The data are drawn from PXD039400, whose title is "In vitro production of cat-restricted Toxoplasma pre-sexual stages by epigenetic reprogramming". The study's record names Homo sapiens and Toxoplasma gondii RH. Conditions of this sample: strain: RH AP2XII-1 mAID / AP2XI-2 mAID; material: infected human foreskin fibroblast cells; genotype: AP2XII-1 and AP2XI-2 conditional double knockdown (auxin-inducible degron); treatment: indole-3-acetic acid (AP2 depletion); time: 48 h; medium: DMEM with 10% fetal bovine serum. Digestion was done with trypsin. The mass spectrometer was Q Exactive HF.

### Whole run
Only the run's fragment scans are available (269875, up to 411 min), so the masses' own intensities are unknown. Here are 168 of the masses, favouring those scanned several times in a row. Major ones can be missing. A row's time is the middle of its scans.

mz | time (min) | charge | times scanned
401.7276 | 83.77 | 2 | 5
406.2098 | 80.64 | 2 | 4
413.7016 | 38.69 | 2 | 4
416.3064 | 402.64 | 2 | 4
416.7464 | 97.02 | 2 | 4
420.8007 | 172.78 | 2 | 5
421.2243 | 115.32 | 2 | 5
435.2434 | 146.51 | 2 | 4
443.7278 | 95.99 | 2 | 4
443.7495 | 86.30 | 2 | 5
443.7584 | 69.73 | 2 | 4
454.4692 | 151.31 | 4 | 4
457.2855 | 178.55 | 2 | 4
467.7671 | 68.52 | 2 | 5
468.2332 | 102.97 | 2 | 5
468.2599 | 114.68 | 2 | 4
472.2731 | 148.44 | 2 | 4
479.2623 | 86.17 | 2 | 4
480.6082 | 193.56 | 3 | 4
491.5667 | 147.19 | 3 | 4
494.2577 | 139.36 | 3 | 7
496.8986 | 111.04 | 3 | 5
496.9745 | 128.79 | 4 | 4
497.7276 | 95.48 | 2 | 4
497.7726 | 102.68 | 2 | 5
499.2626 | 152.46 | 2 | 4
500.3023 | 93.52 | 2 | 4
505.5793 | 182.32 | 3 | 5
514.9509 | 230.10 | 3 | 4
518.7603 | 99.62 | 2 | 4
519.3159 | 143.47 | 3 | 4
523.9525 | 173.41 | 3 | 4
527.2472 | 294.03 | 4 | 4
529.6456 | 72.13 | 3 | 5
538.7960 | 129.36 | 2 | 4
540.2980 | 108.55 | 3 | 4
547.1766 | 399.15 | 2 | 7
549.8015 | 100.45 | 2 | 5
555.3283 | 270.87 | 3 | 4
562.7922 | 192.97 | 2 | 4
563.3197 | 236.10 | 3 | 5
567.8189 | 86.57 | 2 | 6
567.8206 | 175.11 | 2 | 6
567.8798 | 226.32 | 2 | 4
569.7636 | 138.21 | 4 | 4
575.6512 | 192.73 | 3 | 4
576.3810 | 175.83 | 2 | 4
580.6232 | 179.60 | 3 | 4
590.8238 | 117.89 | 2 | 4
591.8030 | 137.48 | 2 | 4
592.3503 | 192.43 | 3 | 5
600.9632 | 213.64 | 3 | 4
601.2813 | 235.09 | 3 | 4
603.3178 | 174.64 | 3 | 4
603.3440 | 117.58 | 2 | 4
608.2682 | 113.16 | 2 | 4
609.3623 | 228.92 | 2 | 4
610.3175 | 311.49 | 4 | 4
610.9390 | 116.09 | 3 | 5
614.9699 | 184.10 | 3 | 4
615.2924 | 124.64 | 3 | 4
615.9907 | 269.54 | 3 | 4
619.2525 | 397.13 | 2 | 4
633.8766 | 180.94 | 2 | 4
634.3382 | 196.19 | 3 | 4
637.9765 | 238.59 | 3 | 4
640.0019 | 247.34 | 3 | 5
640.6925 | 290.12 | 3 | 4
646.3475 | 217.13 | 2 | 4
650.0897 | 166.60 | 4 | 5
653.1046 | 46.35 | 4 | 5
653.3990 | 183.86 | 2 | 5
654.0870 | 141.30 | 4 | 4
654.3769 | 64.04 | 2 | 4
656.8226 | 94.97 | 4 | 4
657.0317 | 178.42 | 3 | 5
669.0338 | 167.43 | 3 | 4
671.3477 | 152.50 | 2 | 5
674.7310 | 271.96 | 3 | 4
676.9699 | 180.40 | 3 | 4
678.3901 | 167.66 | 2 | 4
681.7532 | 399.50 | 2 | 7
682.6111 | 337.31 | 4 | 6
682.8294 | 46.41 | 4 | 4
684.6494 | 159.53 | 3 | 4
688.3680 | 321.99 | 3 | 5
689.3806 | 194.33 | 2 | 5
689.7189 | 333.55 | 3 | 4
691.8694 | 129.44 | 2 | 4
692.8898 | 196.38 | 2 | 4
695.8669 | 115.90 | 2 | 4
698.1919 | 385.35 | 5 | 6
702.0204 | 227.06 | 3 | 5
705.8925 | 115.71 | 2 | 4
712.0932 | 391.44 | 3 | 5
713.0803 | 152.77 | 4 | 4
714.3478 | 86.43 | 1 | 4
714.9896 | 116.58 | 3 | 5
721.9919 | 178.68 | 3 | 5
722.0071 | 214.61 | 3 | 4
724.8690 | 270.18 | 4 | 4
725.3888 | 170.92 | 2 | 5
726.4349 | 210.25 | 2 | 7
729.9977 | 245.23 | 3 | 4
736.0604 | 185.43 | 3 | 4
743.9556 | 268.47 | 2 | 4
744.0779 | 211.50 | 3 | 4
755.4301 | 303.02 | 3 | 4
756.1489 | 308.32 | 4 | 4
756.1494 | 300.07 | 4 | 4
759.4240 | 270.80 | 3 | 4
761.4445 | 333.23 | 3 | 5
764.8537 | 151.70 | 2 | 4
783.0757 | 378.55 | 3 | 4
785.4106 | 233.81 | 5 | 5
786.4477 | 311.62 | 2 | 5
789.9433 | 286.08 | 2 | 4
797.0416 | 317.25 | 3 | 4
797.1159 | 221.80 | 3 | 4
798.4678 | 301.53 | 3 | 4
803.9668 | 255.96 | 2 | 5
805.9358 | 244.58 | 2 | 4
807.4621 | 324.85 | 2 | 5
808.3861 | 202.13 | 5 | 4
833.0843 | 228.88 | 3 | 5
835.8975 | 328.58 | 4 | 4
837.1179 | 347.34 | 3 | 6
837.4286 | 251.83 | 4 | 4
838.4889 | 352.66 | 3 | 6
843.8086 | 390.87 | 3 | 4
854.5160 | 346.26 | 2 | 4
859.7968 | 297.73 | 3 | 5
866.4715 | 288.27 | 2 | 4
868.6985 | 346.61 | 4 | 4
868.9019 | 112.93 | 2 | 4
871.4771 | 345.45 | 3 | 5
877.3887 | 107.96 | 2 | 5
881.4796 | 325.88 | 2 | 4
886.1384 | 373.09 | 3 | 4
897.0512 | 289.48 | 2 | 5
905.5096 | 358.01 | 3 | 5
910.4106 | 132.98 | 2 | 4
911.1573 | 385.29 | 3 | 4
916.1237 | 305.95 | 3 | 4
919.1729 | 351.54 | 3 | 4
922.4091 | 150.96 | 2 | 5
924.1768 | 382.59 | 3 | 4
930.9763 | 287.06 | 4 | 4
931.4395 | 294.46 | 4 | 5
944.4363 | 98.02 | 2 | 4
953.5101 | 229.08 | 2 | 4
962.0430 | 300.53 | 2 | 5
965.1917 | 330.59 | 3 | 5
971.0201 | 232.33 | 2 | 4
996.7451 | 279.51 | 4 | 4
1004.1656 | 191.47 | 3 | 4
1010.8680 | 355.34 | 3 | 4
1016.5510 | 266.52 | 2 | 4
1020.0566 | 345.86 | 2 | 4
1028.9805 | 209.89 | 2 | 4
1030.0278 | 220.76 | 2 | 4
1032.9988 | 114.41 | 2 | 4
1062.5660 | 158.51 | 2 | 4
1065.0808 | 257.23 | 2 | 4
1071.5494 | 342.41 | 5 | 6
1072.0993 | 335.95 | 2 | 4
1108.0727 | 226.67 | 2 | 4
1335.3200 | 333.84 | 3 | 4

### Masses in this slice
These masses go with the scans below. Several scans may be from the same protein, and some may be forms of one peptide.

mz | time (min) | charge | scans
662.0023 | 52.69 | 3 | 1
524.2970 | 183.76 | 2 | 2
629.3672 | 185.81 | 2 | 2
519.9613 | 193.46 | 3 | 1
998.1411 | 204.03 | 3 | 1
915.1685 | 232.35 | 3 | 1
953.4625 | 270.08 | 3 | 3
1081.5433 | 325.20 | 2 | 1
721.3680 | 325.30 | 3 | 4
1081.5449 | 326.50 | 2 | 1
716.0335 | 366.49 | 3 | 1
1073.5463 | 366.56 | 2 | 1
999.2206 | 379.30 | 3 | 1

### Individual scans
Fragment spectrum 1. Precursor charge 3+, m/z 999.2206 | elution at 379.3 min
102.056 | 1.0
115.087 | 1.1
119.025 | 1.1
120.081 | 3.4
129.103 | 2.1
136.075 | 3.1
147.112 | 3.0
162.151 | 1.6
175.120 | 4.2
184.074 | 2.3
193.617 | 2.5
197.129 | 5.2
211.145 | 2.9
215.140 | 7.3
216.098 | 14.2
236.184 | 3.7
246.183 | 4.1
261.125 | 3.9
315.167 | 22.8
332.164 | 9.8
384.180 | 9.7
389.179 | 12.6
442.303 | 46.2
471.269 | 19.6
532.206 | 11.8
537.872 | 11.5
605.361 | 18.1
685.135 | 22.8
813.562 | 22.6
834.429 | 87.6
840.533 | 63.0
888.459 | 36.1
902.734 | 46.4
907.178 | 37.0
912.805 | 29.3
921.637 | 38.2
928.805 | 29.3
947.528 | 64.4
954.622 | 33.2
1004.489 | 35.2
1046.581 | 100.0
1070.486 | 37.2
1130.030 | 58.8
Call: TNVVGTTTTFLPYAGLVTIVLNDYPVVK [90%]
From: Signal peptidase complex catalytic subunit SEC11 (BN1205_080120, B9Q1Z7, Toxoplasma gondii)
Fragment annotation: 1046.581 y9 | 834.429 y7 | 947.528 y8 | 442.303 y4 | 1004.489 b10-H2O | 315.167 b3 | 605.361 y5 | 216.098 b2 | 389.179 int(PYAG) | 332.164 int(PYA) | 215.140 int(TI) | 197.129 int(PV) | 246.183 y2 | 261.125 int(PY) | 120.081 immonium F | 136.075 immonium Y | 147.112 y1 | 211.145 int(LP) | 129.103 y1-H2O

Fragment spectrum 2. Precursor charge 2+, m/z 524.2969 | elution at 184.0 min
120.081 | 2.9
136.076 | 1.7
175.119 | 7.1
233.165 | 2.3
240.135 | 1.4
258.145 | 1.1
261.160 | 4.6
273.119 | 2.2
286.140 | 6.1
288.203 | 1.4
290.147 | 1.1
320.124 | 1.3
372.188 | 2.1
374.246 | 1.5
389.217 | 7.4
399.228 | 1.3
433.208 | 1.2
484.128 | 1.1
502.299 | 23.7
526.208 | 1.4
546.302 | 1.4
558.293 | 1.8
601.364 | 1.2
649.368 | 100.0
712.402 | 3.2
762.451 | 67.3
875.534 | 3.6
Call: GDILFLVDR [99%]
From: Signal peptidase complex catalytic subunit SEC11 (BN1205_080120, B9Q1Z7, Toxoplasma gondii)
Fragment annotation: 649.368 y5 | 762.451 y6 | 502.299 y4 | 389.217 y3 | 175.119 y1 | 286.140 b3 | 261.160 int(LF) | 875.534 y7 | 120.081 immonium F | 233.165 int(LF-CO) | 273.119 y2-NH3 | 372.188 y3-NH3 | 374.246 int(ILF) | 399.228 b4 | 258.145 a3 | 290.147 y2

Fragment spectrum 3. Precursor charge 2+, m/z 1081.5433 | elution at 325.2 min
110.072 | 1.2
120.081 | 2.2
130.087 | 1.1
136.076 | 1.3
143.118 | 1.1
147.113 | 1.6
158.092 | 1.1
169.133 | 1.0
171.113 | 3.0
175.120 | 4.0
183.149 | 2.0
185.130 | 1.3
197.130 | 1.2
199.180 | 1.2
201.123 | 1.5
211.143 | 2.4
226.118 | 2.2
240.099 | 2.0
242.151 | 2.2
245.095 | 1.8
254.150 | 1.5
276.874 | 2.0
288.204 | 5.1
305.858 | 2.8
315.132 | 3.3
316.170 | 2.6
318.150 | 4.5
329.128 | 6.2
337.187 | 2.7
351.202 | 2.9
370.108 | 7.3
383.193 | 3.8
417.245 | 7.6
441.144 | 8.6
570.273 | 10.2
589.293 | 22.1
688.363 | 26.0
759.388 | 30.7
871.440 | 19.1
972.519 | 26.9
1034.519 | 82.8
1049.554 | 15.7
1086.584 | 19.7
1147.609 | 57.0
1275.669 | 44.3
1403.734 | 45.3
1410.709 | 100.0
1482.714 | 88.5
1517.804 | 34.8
Call: AVM(ox)PAC(cam)IQQLFQAVGDELR [99%]
From: Signal peptidase complex catalytic subunit SEC11 (BN1205_080120, B9Q1Z7, Toxoplasma gondii)
Fragment annotation: 1034.519 y9 | 1147.609 y10 | 1403.734 y12 | 1275.669 y11 | 759.388 y7 | 688.363 y6 | 589.293 y5 | 570.273 int(PAC(cam)IQ) | 417.245 y3 | 329.128 int(PAC(cam)) | 288.204 y2 | 318.150 b3 | 175.120 y1 | 171.113 b2 | 351.202 b4-CH4SO | 120.081 immonium F | 242.151 int(IQ) | 245.095 int(M(ox)P) | 254.150 b3-CH4SO | 158.092 y1-NH3 | 143.118 a2

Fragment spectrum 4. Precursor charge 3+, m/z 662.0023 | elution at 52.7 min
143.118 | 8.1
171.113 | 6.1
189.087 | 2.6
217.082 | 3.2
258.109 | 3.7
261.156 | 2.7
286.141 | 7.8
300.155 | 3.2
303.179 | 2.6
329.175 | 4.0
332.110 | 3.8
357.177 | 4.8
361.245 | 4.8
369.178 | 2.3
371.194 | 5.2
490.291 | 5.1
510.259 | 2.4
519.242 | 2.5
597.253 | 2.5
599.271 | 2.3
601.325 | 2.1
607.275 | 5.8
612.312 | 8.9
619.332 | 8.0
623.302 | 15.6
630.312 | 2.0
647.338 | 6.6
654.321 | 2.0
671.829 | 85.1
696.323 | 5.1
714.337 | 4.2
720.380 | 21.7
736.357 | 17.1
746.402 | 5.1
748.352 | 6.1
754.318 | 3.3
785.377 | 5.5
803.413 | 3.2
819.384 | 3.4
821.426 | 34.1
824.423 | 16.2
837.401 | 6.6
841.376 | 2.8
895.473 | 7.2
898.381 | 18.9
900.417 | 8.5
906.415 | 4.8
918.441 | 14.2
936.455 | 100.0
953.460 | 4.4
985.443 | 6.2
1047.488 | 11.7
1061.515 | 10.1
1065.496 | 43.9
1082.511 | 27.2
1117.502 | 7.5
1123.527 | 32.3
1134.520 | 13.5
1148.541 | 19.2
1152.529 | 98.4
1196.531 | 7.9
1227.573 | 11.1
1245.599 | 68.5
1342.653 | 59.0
Call: VADALATPPSGEEVKEENK [99%]
From: Signal peptidase complex catalytic subunit SEC11 (BN1205_080120, B9Q1Z7, Toxoplasma gondii)
Fragment annotation: 671.829 y12++ | 1245.599 y11 | 1342.653 y12 | 1148.541 y10 | 623.302 y11++ | 1061.515 y9 | 143.118 a2 | 286.141 b3 | 647.338 y5 | 171.113 b2 | 371.194 int(ADAL) | 746.402 y6 | 357.177 b4 | 258.109 int(ADA) | 300.155 int(DAL) | 261.156 y2 | 597.253 int(PPSGEE) | 519.242 y4 | 599.271 int(PSGEEV) | 630.312 y5-NH3

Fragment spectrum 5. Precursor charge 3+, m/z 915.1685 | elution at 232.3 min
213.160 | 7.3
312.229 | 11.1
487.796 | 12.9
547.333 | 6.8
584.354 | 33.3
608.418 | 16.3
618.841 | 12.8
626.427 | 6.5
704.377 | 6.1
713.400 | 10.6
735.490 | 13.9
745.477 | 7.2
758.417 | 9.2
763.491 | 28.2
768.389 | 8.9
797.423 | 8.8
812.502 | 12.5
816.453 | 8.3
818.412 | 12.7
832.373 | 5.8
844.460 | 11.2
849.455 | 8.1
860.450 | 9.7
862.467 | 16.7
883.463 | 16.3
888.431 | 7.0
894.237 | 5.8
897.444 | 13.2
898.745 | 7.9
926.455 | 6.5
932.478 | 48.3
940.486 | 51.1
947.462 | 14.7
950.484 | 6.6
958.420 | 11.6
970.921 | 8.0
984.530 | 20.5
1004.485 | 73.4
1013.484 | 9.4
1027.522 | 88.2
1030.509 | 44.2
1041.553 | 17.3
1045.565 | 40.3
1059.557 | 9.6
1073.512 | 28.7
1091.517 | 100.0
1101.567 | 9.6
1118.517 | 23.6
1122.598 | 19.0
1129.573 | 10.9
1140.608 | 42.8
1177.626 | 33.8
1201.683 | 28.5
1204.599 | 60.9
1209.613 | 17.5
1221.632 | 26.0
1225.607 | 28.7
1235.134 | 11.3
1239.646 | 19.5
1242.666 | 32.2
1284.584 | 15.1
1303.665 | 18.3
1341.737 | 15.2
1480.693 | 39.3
Call: VLVVYSNSPSPVVVVLSGSM(ox)EPALQR [99%]
From: Signal peptidase complex catalytic subunit SEC11 (BN1205_080120, B9Q1Z7, Toxoplasma gondii)
Fragment annotation: 1091.517 y10 | 1027.522 y10-CH4SO | 1004.485 y9 | 1204.599 y11 | 940.486 y9-CH4SO | 1140.608 y11-CH4SO | 584.354 y5 | 1242.666 b12 | 1073.512 y10-H2O | 1303.665 y12 | 862.467 b8 | 883.463 y8-CH4SO | 1341.737 b13 | 947.462 y8 | 844.460 b8-H2O | 312.229 b3 | 713.400 y6 | 758.417 b7-NH3 | 213.160 b2

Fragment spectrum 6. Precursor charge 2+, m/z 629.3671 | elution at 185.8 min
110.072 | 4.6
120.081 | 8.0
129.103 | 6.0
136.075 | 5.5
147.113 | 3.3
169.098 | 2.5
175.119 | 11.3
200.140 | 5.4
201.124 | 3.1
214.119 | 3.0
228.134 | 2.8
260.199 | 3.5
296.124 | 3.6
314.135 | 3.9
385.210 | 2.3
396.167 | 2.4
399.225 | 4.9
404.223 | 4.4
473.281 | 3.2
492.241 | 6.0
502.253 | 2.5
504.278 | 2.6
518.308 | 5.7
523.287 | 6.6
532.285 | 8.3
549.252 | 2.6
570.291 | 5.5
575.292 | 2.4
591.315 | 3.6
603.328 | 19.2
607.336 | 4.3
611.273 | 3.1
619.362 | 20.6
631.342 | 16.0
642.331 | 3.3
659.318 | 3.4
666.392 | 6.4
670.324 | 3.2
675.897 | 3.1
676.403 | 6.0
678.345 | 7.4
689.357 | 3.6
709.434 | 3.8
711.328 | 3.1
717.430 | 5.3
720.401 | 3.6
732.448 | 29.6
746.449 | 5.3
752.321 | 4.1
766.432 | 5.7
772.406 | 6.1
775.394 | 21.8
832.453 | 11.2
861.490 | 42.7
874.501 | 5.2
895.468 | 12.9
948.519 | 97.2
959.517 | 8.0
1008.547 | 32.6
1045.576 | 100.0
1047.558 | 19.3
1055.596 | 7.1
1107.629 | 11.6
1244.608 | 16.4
Call: VLPSEITMLVR [99%]
From: Pyrroline-5-carboxylate reductase (TGVEG_271610, B9Q6B5, Toxoplasma gondii)
Fragment annotation: 1045.576 y9 | 948.519 y8 | 861.490 y7 | 732.448 y6 | 619.362 y5 | 175.119 y1 | 523.287 y9++ | 518.308 y4 | 314.135 int(PSE) | 296.124 int(PSE-H2O)

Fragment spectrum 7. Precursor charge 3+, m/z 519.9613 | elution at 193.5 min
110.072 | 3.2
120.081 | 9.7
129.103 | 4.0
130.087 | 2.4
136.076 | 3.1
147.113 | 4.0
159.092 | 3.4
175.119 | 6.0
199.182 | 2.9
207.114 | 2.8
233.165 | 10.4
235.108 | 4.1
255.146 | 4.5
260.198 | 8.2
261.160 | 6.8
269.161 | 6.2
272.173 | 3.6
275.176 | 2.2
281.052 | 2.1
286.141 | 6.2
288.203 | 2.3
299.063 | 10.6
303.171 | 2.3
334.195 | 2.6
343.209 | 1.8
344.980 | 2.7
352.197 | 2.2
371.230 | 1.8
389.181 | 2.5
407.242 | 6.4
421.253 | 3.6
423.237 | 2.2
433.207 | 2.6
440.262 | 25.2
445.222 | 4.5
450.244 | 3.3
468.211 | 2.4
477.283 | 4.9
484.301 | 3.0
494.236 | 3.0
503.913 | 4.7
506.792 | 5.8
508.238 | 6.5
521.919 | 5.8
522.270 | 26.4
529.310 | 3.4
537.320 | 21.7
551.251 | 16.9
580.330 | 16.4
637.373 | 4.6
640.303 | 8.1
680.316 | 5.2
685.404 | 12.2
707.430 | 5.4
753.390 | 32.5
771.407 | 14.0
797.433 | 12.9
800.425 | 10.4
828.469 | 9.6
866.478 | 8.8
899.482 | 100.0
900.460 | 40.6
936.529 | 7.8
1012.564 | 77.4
Against scan 2, this peptide measures about 510.28 Da heavier. Shared peaks include that scan's b3. Shifted by that mass: that scan's y1 to 685.404 (y6 here), y2 to 800.425 (y7 here), y3 to 899.482 (y8 here), y4 to 1012.564 (y9 here).
Call: GDILFLVDRGPDLK [99%]
From: Signal peptidase complex catalytic subunit SEC11 (BN1205_080120, B9Q1Z7, Toxoplasma gondii)
Fragment annotation: 899.482 y8 | 1012.564 y9 | 580.330 y10++ | 685.404 y6 | 800.425 y7 | 233.165 int(LF-CO) | 120.081 immonium F | 260.198 y2 | 261.160 int(LF) | 286.141 b3 | 506.792 y9++ | 129.103 y1-H2O | 147.113 y1 | 450.244 y8++ | 334.195 y6-H2O++ | 130.087 y1-NH3 | 343.209 y6++

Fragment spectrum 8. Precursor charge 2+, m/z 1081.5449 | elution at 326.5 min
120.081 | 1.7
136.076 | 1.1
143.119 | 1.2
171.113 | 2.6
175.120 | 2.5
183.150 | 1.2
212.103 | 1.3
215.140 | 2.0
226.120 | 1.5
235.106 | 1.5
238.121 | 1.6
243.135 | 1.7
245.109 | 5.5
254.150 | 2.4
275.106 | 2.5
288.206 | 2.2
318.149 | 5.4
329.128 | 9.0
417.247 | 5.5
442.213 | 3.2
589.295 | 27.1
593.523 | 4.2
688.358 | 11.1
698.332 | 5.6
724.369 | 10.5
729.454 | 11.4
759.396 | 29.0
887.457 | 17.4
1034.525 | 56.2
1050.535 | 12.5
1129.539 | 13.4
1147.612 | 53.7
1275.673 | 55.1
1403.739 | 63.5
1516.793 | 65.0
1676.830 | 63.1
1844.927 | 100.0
Same precursor as scan 3. Recurring here: scan 3's y3, y5, y6, y7, y9, y10, y11 and y12.
Call: AVM(ox)PAC(cam)IQQLFQAVGDELR [99%]
From: Signal peptidase complex catalytic subunit SEC11 (BN1205_080120, B9Q1Z7, Toxoplasma gondii)
Fragment annotation: 1844.927 y16 | 1516.793 y13 | 1403.739 y12 | 1676.830 y14 | 1034.525 y9 | 1275.673 y11 | 1147.612 y10 | 759.396 y7 | 589.295 y5 | 887.457 y8 | 688.358 y6 | 329.128 int(PAC(cam)) | 698.332 int(PAC(cam)IQQ) | 417.247 y3 | 318.149 b3 | 442.213 int(PAC(cam)I) | 171.113 b2 | 175.120 y1 | 254.150 b3-CH4SO | 288.206 y2 | 215.140 int(EL-CO) | 243.135 int(EL) | 120.081 immonium F | 143.119 a2

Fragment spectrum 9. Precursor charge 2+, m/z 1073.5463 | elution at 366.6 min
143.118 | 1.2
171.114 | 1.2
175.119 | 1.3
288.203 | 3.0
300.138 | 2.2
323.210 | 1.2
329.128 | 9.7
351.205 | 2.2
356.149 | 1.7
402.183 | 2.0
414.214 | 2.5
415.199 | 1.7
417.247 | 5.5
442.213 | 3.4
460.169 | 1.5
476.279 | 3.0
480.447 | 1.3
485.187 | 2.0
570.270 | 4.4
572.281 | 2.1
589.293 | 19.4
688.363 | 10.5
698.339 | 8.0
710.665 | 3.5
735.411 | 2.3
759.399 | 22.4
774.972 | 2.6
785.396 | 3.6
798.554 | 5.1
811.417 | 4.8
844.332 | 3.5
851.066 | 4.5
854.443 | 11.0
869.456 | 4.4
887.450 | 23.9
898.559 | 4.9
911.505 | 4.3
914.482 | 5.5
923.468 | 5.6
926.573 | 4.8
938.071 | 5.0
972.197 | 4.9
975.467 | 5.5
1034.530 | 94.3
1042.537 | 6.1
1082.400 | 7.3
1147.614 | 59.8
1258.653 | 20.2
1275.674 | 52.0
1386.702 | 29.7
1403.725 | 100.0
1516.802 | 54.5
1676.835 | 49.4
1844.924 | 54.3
Compared with scan 3, the neutral mass is about 15.99 Da lighter. Recurring here: that scan's y3, y5, y6, y7, y9, y10, y11 and y12.
Call: AVMPAC(cam)IQQLFQAVGDELR [99%]
From: Signal peptidase complex catalytic subunit SEC11 (BN1205_080120, B9Q1Z7, Toxoplasma gondii)
Fragment annotation: 1403.725 y12 | 1034.530 y9 | 1147.614 y10 | 1516.802 y13 | 1844.924 y16 | 1275.674 y11 | 1676.835 y14 | 1386.702 y12-NH3 | 887.450 y8 | 759.399 y7 | 1258.653 y11-NH3 | 589.293 y5 | 688.363 y6 | 329.128 int(PAC(cam)) | 417.247 y3 | 570.270 int(PAC(cam)IQ) | 869.456 y8-H2O | 442.213 int(PAC(cam)I) | 288.203 y2 | 300.138 int(MPA) | 402.183 int(C(cam)IQ) | 460.169 int(MPAC(cam)) | 175.119 y1 | 171.114 b2 | 143.118 a2

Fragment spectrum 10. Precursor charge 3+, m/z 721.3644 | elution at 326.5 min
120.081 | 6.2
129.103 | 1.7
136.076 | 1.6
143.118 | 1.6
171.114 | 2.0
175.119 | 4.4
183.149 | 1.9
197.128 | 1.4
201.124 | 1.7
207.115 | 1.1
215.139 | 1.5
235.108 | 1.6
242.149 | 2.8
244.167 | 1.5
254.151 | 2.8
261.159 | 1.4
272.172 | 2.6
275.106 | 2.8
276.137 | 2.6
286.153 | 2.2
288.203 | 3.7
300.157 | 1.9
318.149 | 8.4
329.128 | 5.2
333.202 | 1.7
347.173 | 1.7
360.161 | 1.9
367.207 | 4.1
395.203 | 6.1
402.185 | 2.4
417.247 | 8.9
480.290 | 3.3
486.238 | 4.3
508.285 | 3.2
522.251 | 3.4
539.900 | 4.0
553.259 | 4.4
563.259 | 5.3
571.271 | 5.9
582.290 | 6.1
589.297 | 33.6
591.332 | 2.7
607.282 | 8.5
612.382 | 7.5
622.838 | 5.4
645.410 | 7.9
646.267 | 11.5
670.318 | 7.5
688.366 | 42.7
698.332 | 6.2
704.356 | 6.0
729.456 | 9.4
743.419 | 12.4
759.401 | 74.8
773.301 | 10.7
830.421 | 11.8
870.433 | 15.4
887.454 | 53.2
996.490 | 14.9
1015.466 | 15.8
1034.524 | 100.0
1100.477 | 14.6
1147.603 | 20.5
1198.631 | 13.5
The same neutral mass as scan 3, at another charge. Recurring here: that scan's y1, y2, y3, y5, y6, y7, y9 and y10.
Call: AVM(ox)PAC(cam)IQQLFQAVGDELR [99%]
From: Signal peptidase complex catalytic subunit SEC11 (BN1205_080120, B9Q1Z7, Toxoplasma gondii)
Fragment annotation: 1034.524 y9 | 759.401 y7 | 887.454 y8 | 688.366 y6 | 589.297 y5 | 1147.603 y10 | 1015.466 b9 | 870.433 y8-NH3 | 996.490 y17++ | 830.421 y14-NH3++ | 646.267 b6 | 417.247 y3 | 318.149 b3 | 120.081 immonium F | 698.332 int(PAC(cam)IQQ) | 329.128 int(PAC(cam)) | 175.119 y1 | 486.238 b5 | 288.203 y2 | 254.151 b3-CH4SO | 242.149 int(IQ) | 276.137 int(FQ) | 171.114 b2 | 347.173 int(FQA) | 143.118 a2 | 261.159 int(LF)

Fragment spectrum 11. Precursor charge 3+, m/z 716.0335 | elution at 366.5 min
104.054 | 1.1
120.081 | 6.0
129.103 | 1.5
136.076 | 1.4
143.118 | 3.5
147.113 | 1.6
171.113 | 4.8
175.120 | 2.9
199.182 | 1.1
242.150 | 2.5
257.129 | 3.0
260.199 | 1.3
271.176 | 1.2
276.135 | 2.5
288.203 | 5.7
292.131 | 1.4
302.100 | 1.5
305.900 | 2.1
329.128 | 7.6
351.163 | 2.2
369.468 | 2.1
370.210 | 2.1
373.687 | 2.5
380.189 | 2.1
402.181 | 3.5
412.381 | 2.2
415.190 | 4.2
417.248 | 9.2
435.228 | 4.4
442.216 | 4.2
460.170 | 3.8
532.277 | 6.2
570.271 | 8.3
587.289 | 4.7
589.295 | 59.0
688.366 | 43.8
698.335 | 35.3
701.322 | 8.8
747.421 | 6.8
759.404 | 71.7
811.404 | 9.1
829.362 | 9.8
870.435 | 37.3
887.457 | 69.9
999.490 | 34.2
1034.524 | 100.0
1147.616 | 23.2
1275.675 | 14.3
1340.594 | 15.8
The same neutral mass as scan 9, at another charge and at about the same time. Shared peaks include scan 9's y3, y5, y6, y7, y8, y9, y10 and y11.
Call: AVMPAC(cam)IQQLFQAVGDELR [99%]
From: Signal peptidase complex catalytic subunit SEC11 (BN1205_080120, B9Q1Z7, Toxoplasma gondii)
Fragment annotation: 1034.524 y9 | 759.404 y7 | 887.457 y8 | 589.295 y5 | 688.366 y6 | 870.435 y8-NH3 | 698.335 int(PAC(cam)IQQ) | 999.490 b9 | 1147.616 y10 | 1275.675 y11 | 417.248 y3 | 570.271 int(PAC(cam)IQ) | 329.128 int(PAC(cam)) | 532.277 y4 | 120.081 immonium F | 288.203 y2 | 171.113 b2 | 435.228 y8-H2O++ | 442.216 int(PAC(cam)I) | 460.170 int(MPAC(cam)) | 402.181 int(C(cam)IQ) | 143.118 a2 | 175.120 y1 | 276.135 int(FQ) | 242.150 int(IQ) | 370.210 int(IQQ) | 302.100 int(GDE) | 271.176 y2-NH3 | 104.054 immonium M

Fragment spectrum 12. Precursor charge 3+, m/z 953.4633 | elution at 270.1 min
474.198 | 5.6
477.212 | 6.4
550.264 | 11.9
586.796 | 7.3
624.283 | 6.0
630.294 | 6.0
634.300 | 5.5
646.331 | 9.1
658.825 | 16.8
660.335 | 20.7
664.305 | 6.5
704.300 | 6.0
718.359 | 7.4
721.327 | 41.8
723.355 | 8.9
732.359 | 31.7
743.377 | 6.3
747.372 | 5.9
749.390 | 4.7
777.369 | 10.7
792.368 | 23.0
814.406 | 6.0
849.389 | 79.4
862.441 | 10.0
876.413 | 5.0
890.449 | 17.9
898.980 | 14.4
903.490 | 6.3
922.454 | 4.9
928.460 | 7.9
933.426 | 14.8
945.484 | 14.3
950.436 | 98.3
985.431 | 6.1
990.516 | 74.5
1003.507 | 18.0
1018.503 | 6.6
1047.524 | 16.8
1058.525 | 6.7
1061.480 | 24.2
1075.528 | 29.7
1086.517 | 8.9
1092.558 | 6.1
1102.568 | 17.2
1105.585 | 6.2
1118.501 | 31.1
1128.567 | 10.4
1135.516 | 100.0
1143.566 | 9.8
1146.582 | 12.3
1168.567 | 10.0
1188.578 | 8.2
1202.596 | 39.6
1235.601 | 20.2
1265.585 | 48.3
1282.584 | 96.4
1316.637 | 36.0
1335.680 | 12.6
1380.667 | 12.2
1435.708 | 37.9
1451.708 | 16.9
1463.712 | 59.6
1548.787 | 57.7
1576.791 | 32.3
Call: SGPFGQLFRPDNFIFGQTGAGNNW(diox)AK [85%] or none of these [15%]
From: Tubulin beta-6 chain (TUBB6, Q9BUF5, Homo sapiens)
Fragment annotation: 1135.516 y11 | 950.436 y9 | 1282.584 y12 | 849.389 y8 | 990.516 b9 | 1463.712 b13 | 721.327 y6 | 1202.596 b11 | 1435.708 a13 | 1316.637 b12 | 1576.791 b14 | 732.359 b13++ | 1118.501 y11-NH3 | 792.368 y7 | 1235.601 y22++ | 658.825 b12++ | 550.264 y4 | 862.441 b15++ | 723.355 b13-H2O++ | 1086.517 y19++ | 664.305 y5 | 704.300 y6-NH3 | 474.198 int(PDNF)

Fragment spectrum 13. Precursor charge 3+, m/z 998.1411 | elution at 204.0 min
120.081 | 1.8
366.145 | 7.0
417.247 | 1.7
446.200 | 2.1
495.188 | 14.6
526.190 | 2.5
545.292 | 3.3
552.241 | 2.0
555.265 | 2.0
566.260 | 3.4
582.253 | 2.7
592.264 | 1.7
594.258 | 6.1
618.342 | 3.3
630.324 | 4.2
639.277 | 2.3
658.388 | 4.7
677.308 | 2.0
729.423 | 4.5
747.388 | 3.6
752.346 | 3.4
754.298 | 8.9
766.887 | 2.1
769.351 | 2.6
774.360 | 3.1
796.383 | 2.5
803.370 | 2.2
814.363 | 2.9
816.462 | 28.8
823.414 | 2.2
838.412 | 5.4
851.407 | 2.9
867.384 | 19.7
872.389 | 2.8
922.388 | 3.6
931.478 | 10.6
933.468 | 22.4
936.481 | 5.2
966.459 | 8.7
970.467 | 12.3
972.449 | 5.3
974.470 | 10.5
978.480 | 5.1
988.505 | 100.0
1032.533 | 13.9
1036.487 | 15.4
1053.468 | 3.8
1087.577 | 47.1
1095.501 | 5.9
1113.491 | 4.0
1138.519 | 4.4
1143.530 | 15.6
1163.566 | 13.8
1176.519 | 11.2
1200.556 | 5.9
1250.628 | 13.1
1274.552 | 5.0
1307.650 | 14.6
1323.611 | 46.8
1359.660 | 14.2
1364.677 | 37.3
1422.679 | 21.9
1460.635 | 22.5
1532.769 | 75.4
Call: FW(diox)EVISDEHGIDPAGGYVGDSALQLER [90%]
From: Tubulin beta-6 chain (TUBB6, Q9BUF5, Homo sapiens)
Fragment annotation: 988.505 y9 | 1532.769 y15 | 1087.577 y10 | 1364.677 y13 | 816.462 y7 | 1460.635 b12 | 1143.530 y22++ | 495.188 b3 | 1307.650 y12 | 1250.628 y11 | 931.478 y8 | 366.145 b2 | 594.258 b4 | 658.388 y5 | 729.423 y6 | 566.260 a4 | 766.887 y15++ | 446.200 int(PAGGY) | 120.081 immonium F | 417.247 y3

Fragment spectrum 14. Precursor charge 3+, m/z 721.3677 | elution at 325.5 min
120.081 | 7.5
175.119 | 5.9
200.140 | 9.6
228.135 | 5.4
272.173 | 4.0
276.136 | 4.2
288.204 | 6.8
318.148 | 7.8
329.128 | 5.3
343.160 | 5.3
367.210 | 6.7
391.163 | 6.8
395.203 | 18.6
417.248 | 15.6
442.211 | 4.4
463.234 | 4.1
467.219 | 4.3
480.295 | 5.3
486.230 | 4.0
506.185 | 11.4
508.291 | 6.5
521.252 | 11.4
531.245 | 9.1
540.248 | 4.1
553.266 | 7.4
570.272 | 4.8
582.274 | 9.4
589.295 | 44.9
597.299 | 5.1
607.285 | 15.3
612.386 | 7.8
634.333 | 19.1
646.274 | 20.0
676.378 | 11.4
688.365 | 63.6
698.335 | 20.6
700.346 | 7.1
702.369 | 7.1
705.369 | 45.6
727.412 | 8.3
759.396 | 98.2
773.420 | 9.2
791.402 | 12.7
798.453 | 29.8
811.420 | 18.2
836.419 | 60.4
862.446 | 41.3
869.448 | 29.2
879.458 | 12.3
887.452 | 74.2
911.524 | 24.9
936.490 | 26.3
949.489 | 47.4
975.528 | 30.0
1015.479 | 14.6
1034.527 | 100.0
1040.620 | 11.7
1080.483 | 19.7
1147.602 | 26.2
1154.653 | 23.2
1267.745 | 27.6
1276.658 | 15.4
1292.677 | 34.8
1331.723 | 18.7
The same neutral mass as scan 8, in a different charge state. The peaks in common include that scan's y2, y3, y5, y6, y7, y8, y9 and y10.
Call: AVM(ox)PAC(cam)IQQLFQAVGDELR [99%]
From: Signal peptidase complex catalytic subunit SEC11 (BN1205_080120, B9Q1Z7, Toxoplasma gondii)
Fragment annotation: 1034.527 y9 | 759.396 y7 | 887.452 y8 | 688.365 y6 | 589.295 y5 | 869.448 y8-H2O | 1147.602 y10 | 698.335 int(PAC(cam)IQQ) | 646.274 b6 | 417.248 y3 | 1015.479 b9 | 582.274 b6-CH4SO | 318.148 b3 | 120.081 immonium F | 702.369 y12++ | 288.204 y2 | 175.119 y1 | 228.135 int(AVG) | 329.128 int(PAC(cam)) | 343.160 int(AVGD) | 570.272 int(PAC(cam)IQ) | 442.211 int(PAC(cam)I) | 276.136 int(FQ) | 486.230 b5

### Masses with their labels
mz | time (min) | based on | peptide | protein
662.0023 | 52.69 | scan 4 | VADALATPPSGEEVKEENK | Signal peptidase complex catalytic subunit SEC11 (B9Q1Z7)
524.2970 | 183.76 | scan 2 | GDILFLVDR | Signal peptidase complex catalytic subunit SEC11 (B9Q1Z7)
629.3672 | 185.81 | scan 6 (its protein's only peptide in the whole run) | VLPSEITMLVR | Pyrroline-5-carboxylate reductase (B9Q6B5) (rests on one peptide)
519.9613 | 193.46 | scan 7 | GDILFLVDRGPDLK | Signal peptidase complex catalytic subunit SEC11 (B9Q1Z7)
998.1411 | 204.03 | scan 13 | FW(diox)EVISDEHGIDPAGGYVGDSALQLER | TUBB6
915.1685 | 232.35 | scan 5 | VLVVYSNSPSPVVVVLSGSM(ox)EPALQR | Signal peptidase complex catalytic subunit SEC11 (B9Q1Z7)
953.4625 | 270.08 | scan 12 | SGPFGQLFRPDNFIFGQTGAGNNW(diox)AK | TUBB6
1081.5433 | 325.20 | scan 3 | AVM(ox)PAC(cam)IQQLFQAVGDELR | Signal peptidase complex catalytic subunit SEC11 (B9Q1Z7)
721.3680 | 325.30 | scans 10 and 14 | AVM(ox)PAC(cam)IQQLFQAVGDELR | Signal peptidase complex catalytic subunit SEC11 (B9Q1Z7)
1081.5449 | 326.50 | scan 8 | AVM(ox)PAC(cam)IQQLFQAVGDELR | Signal peptidase complex catalytic subunit SEC11 (B9Q1Z7)
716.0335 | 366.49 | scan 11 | AVMPAC(cam)IQQLFQAVGDELR | Signal peptidase complex catalytic subunit SEC11 (B9Q1Z7)
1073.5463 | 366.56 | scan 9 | AVMPAC(cam)IQQLFQAVGDELR | Signal peptidase complex catalytic subunit SEC11 (B9Q1Z7)
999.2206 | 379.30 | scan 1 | TNVVGTTTTFLPYAGLVTIVLNDYPVVK | Signal peptidase complex catalytic subunit SEC11 (B9Q1Z7)

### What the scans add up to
- Scans 1, 2, 3, 4, 5, 7, 8, 9, 10, 11 and 14: 6 peptides of Signal peptidase complex catalytic subunit SEC11 (BN1205_080120, B9Q1Z7, Toxoplasma gondii). These scans cover residues 8-26, 36-54, 83-122 and 180-207 of its 223 residues.
- Scans 12 and 13: 2 peptides of Tubulin beta-6 chain (TUBB6, Q9BUF5, Homo sapiens). These scans cover residues 20-46 and 78-103 of its 446 residues.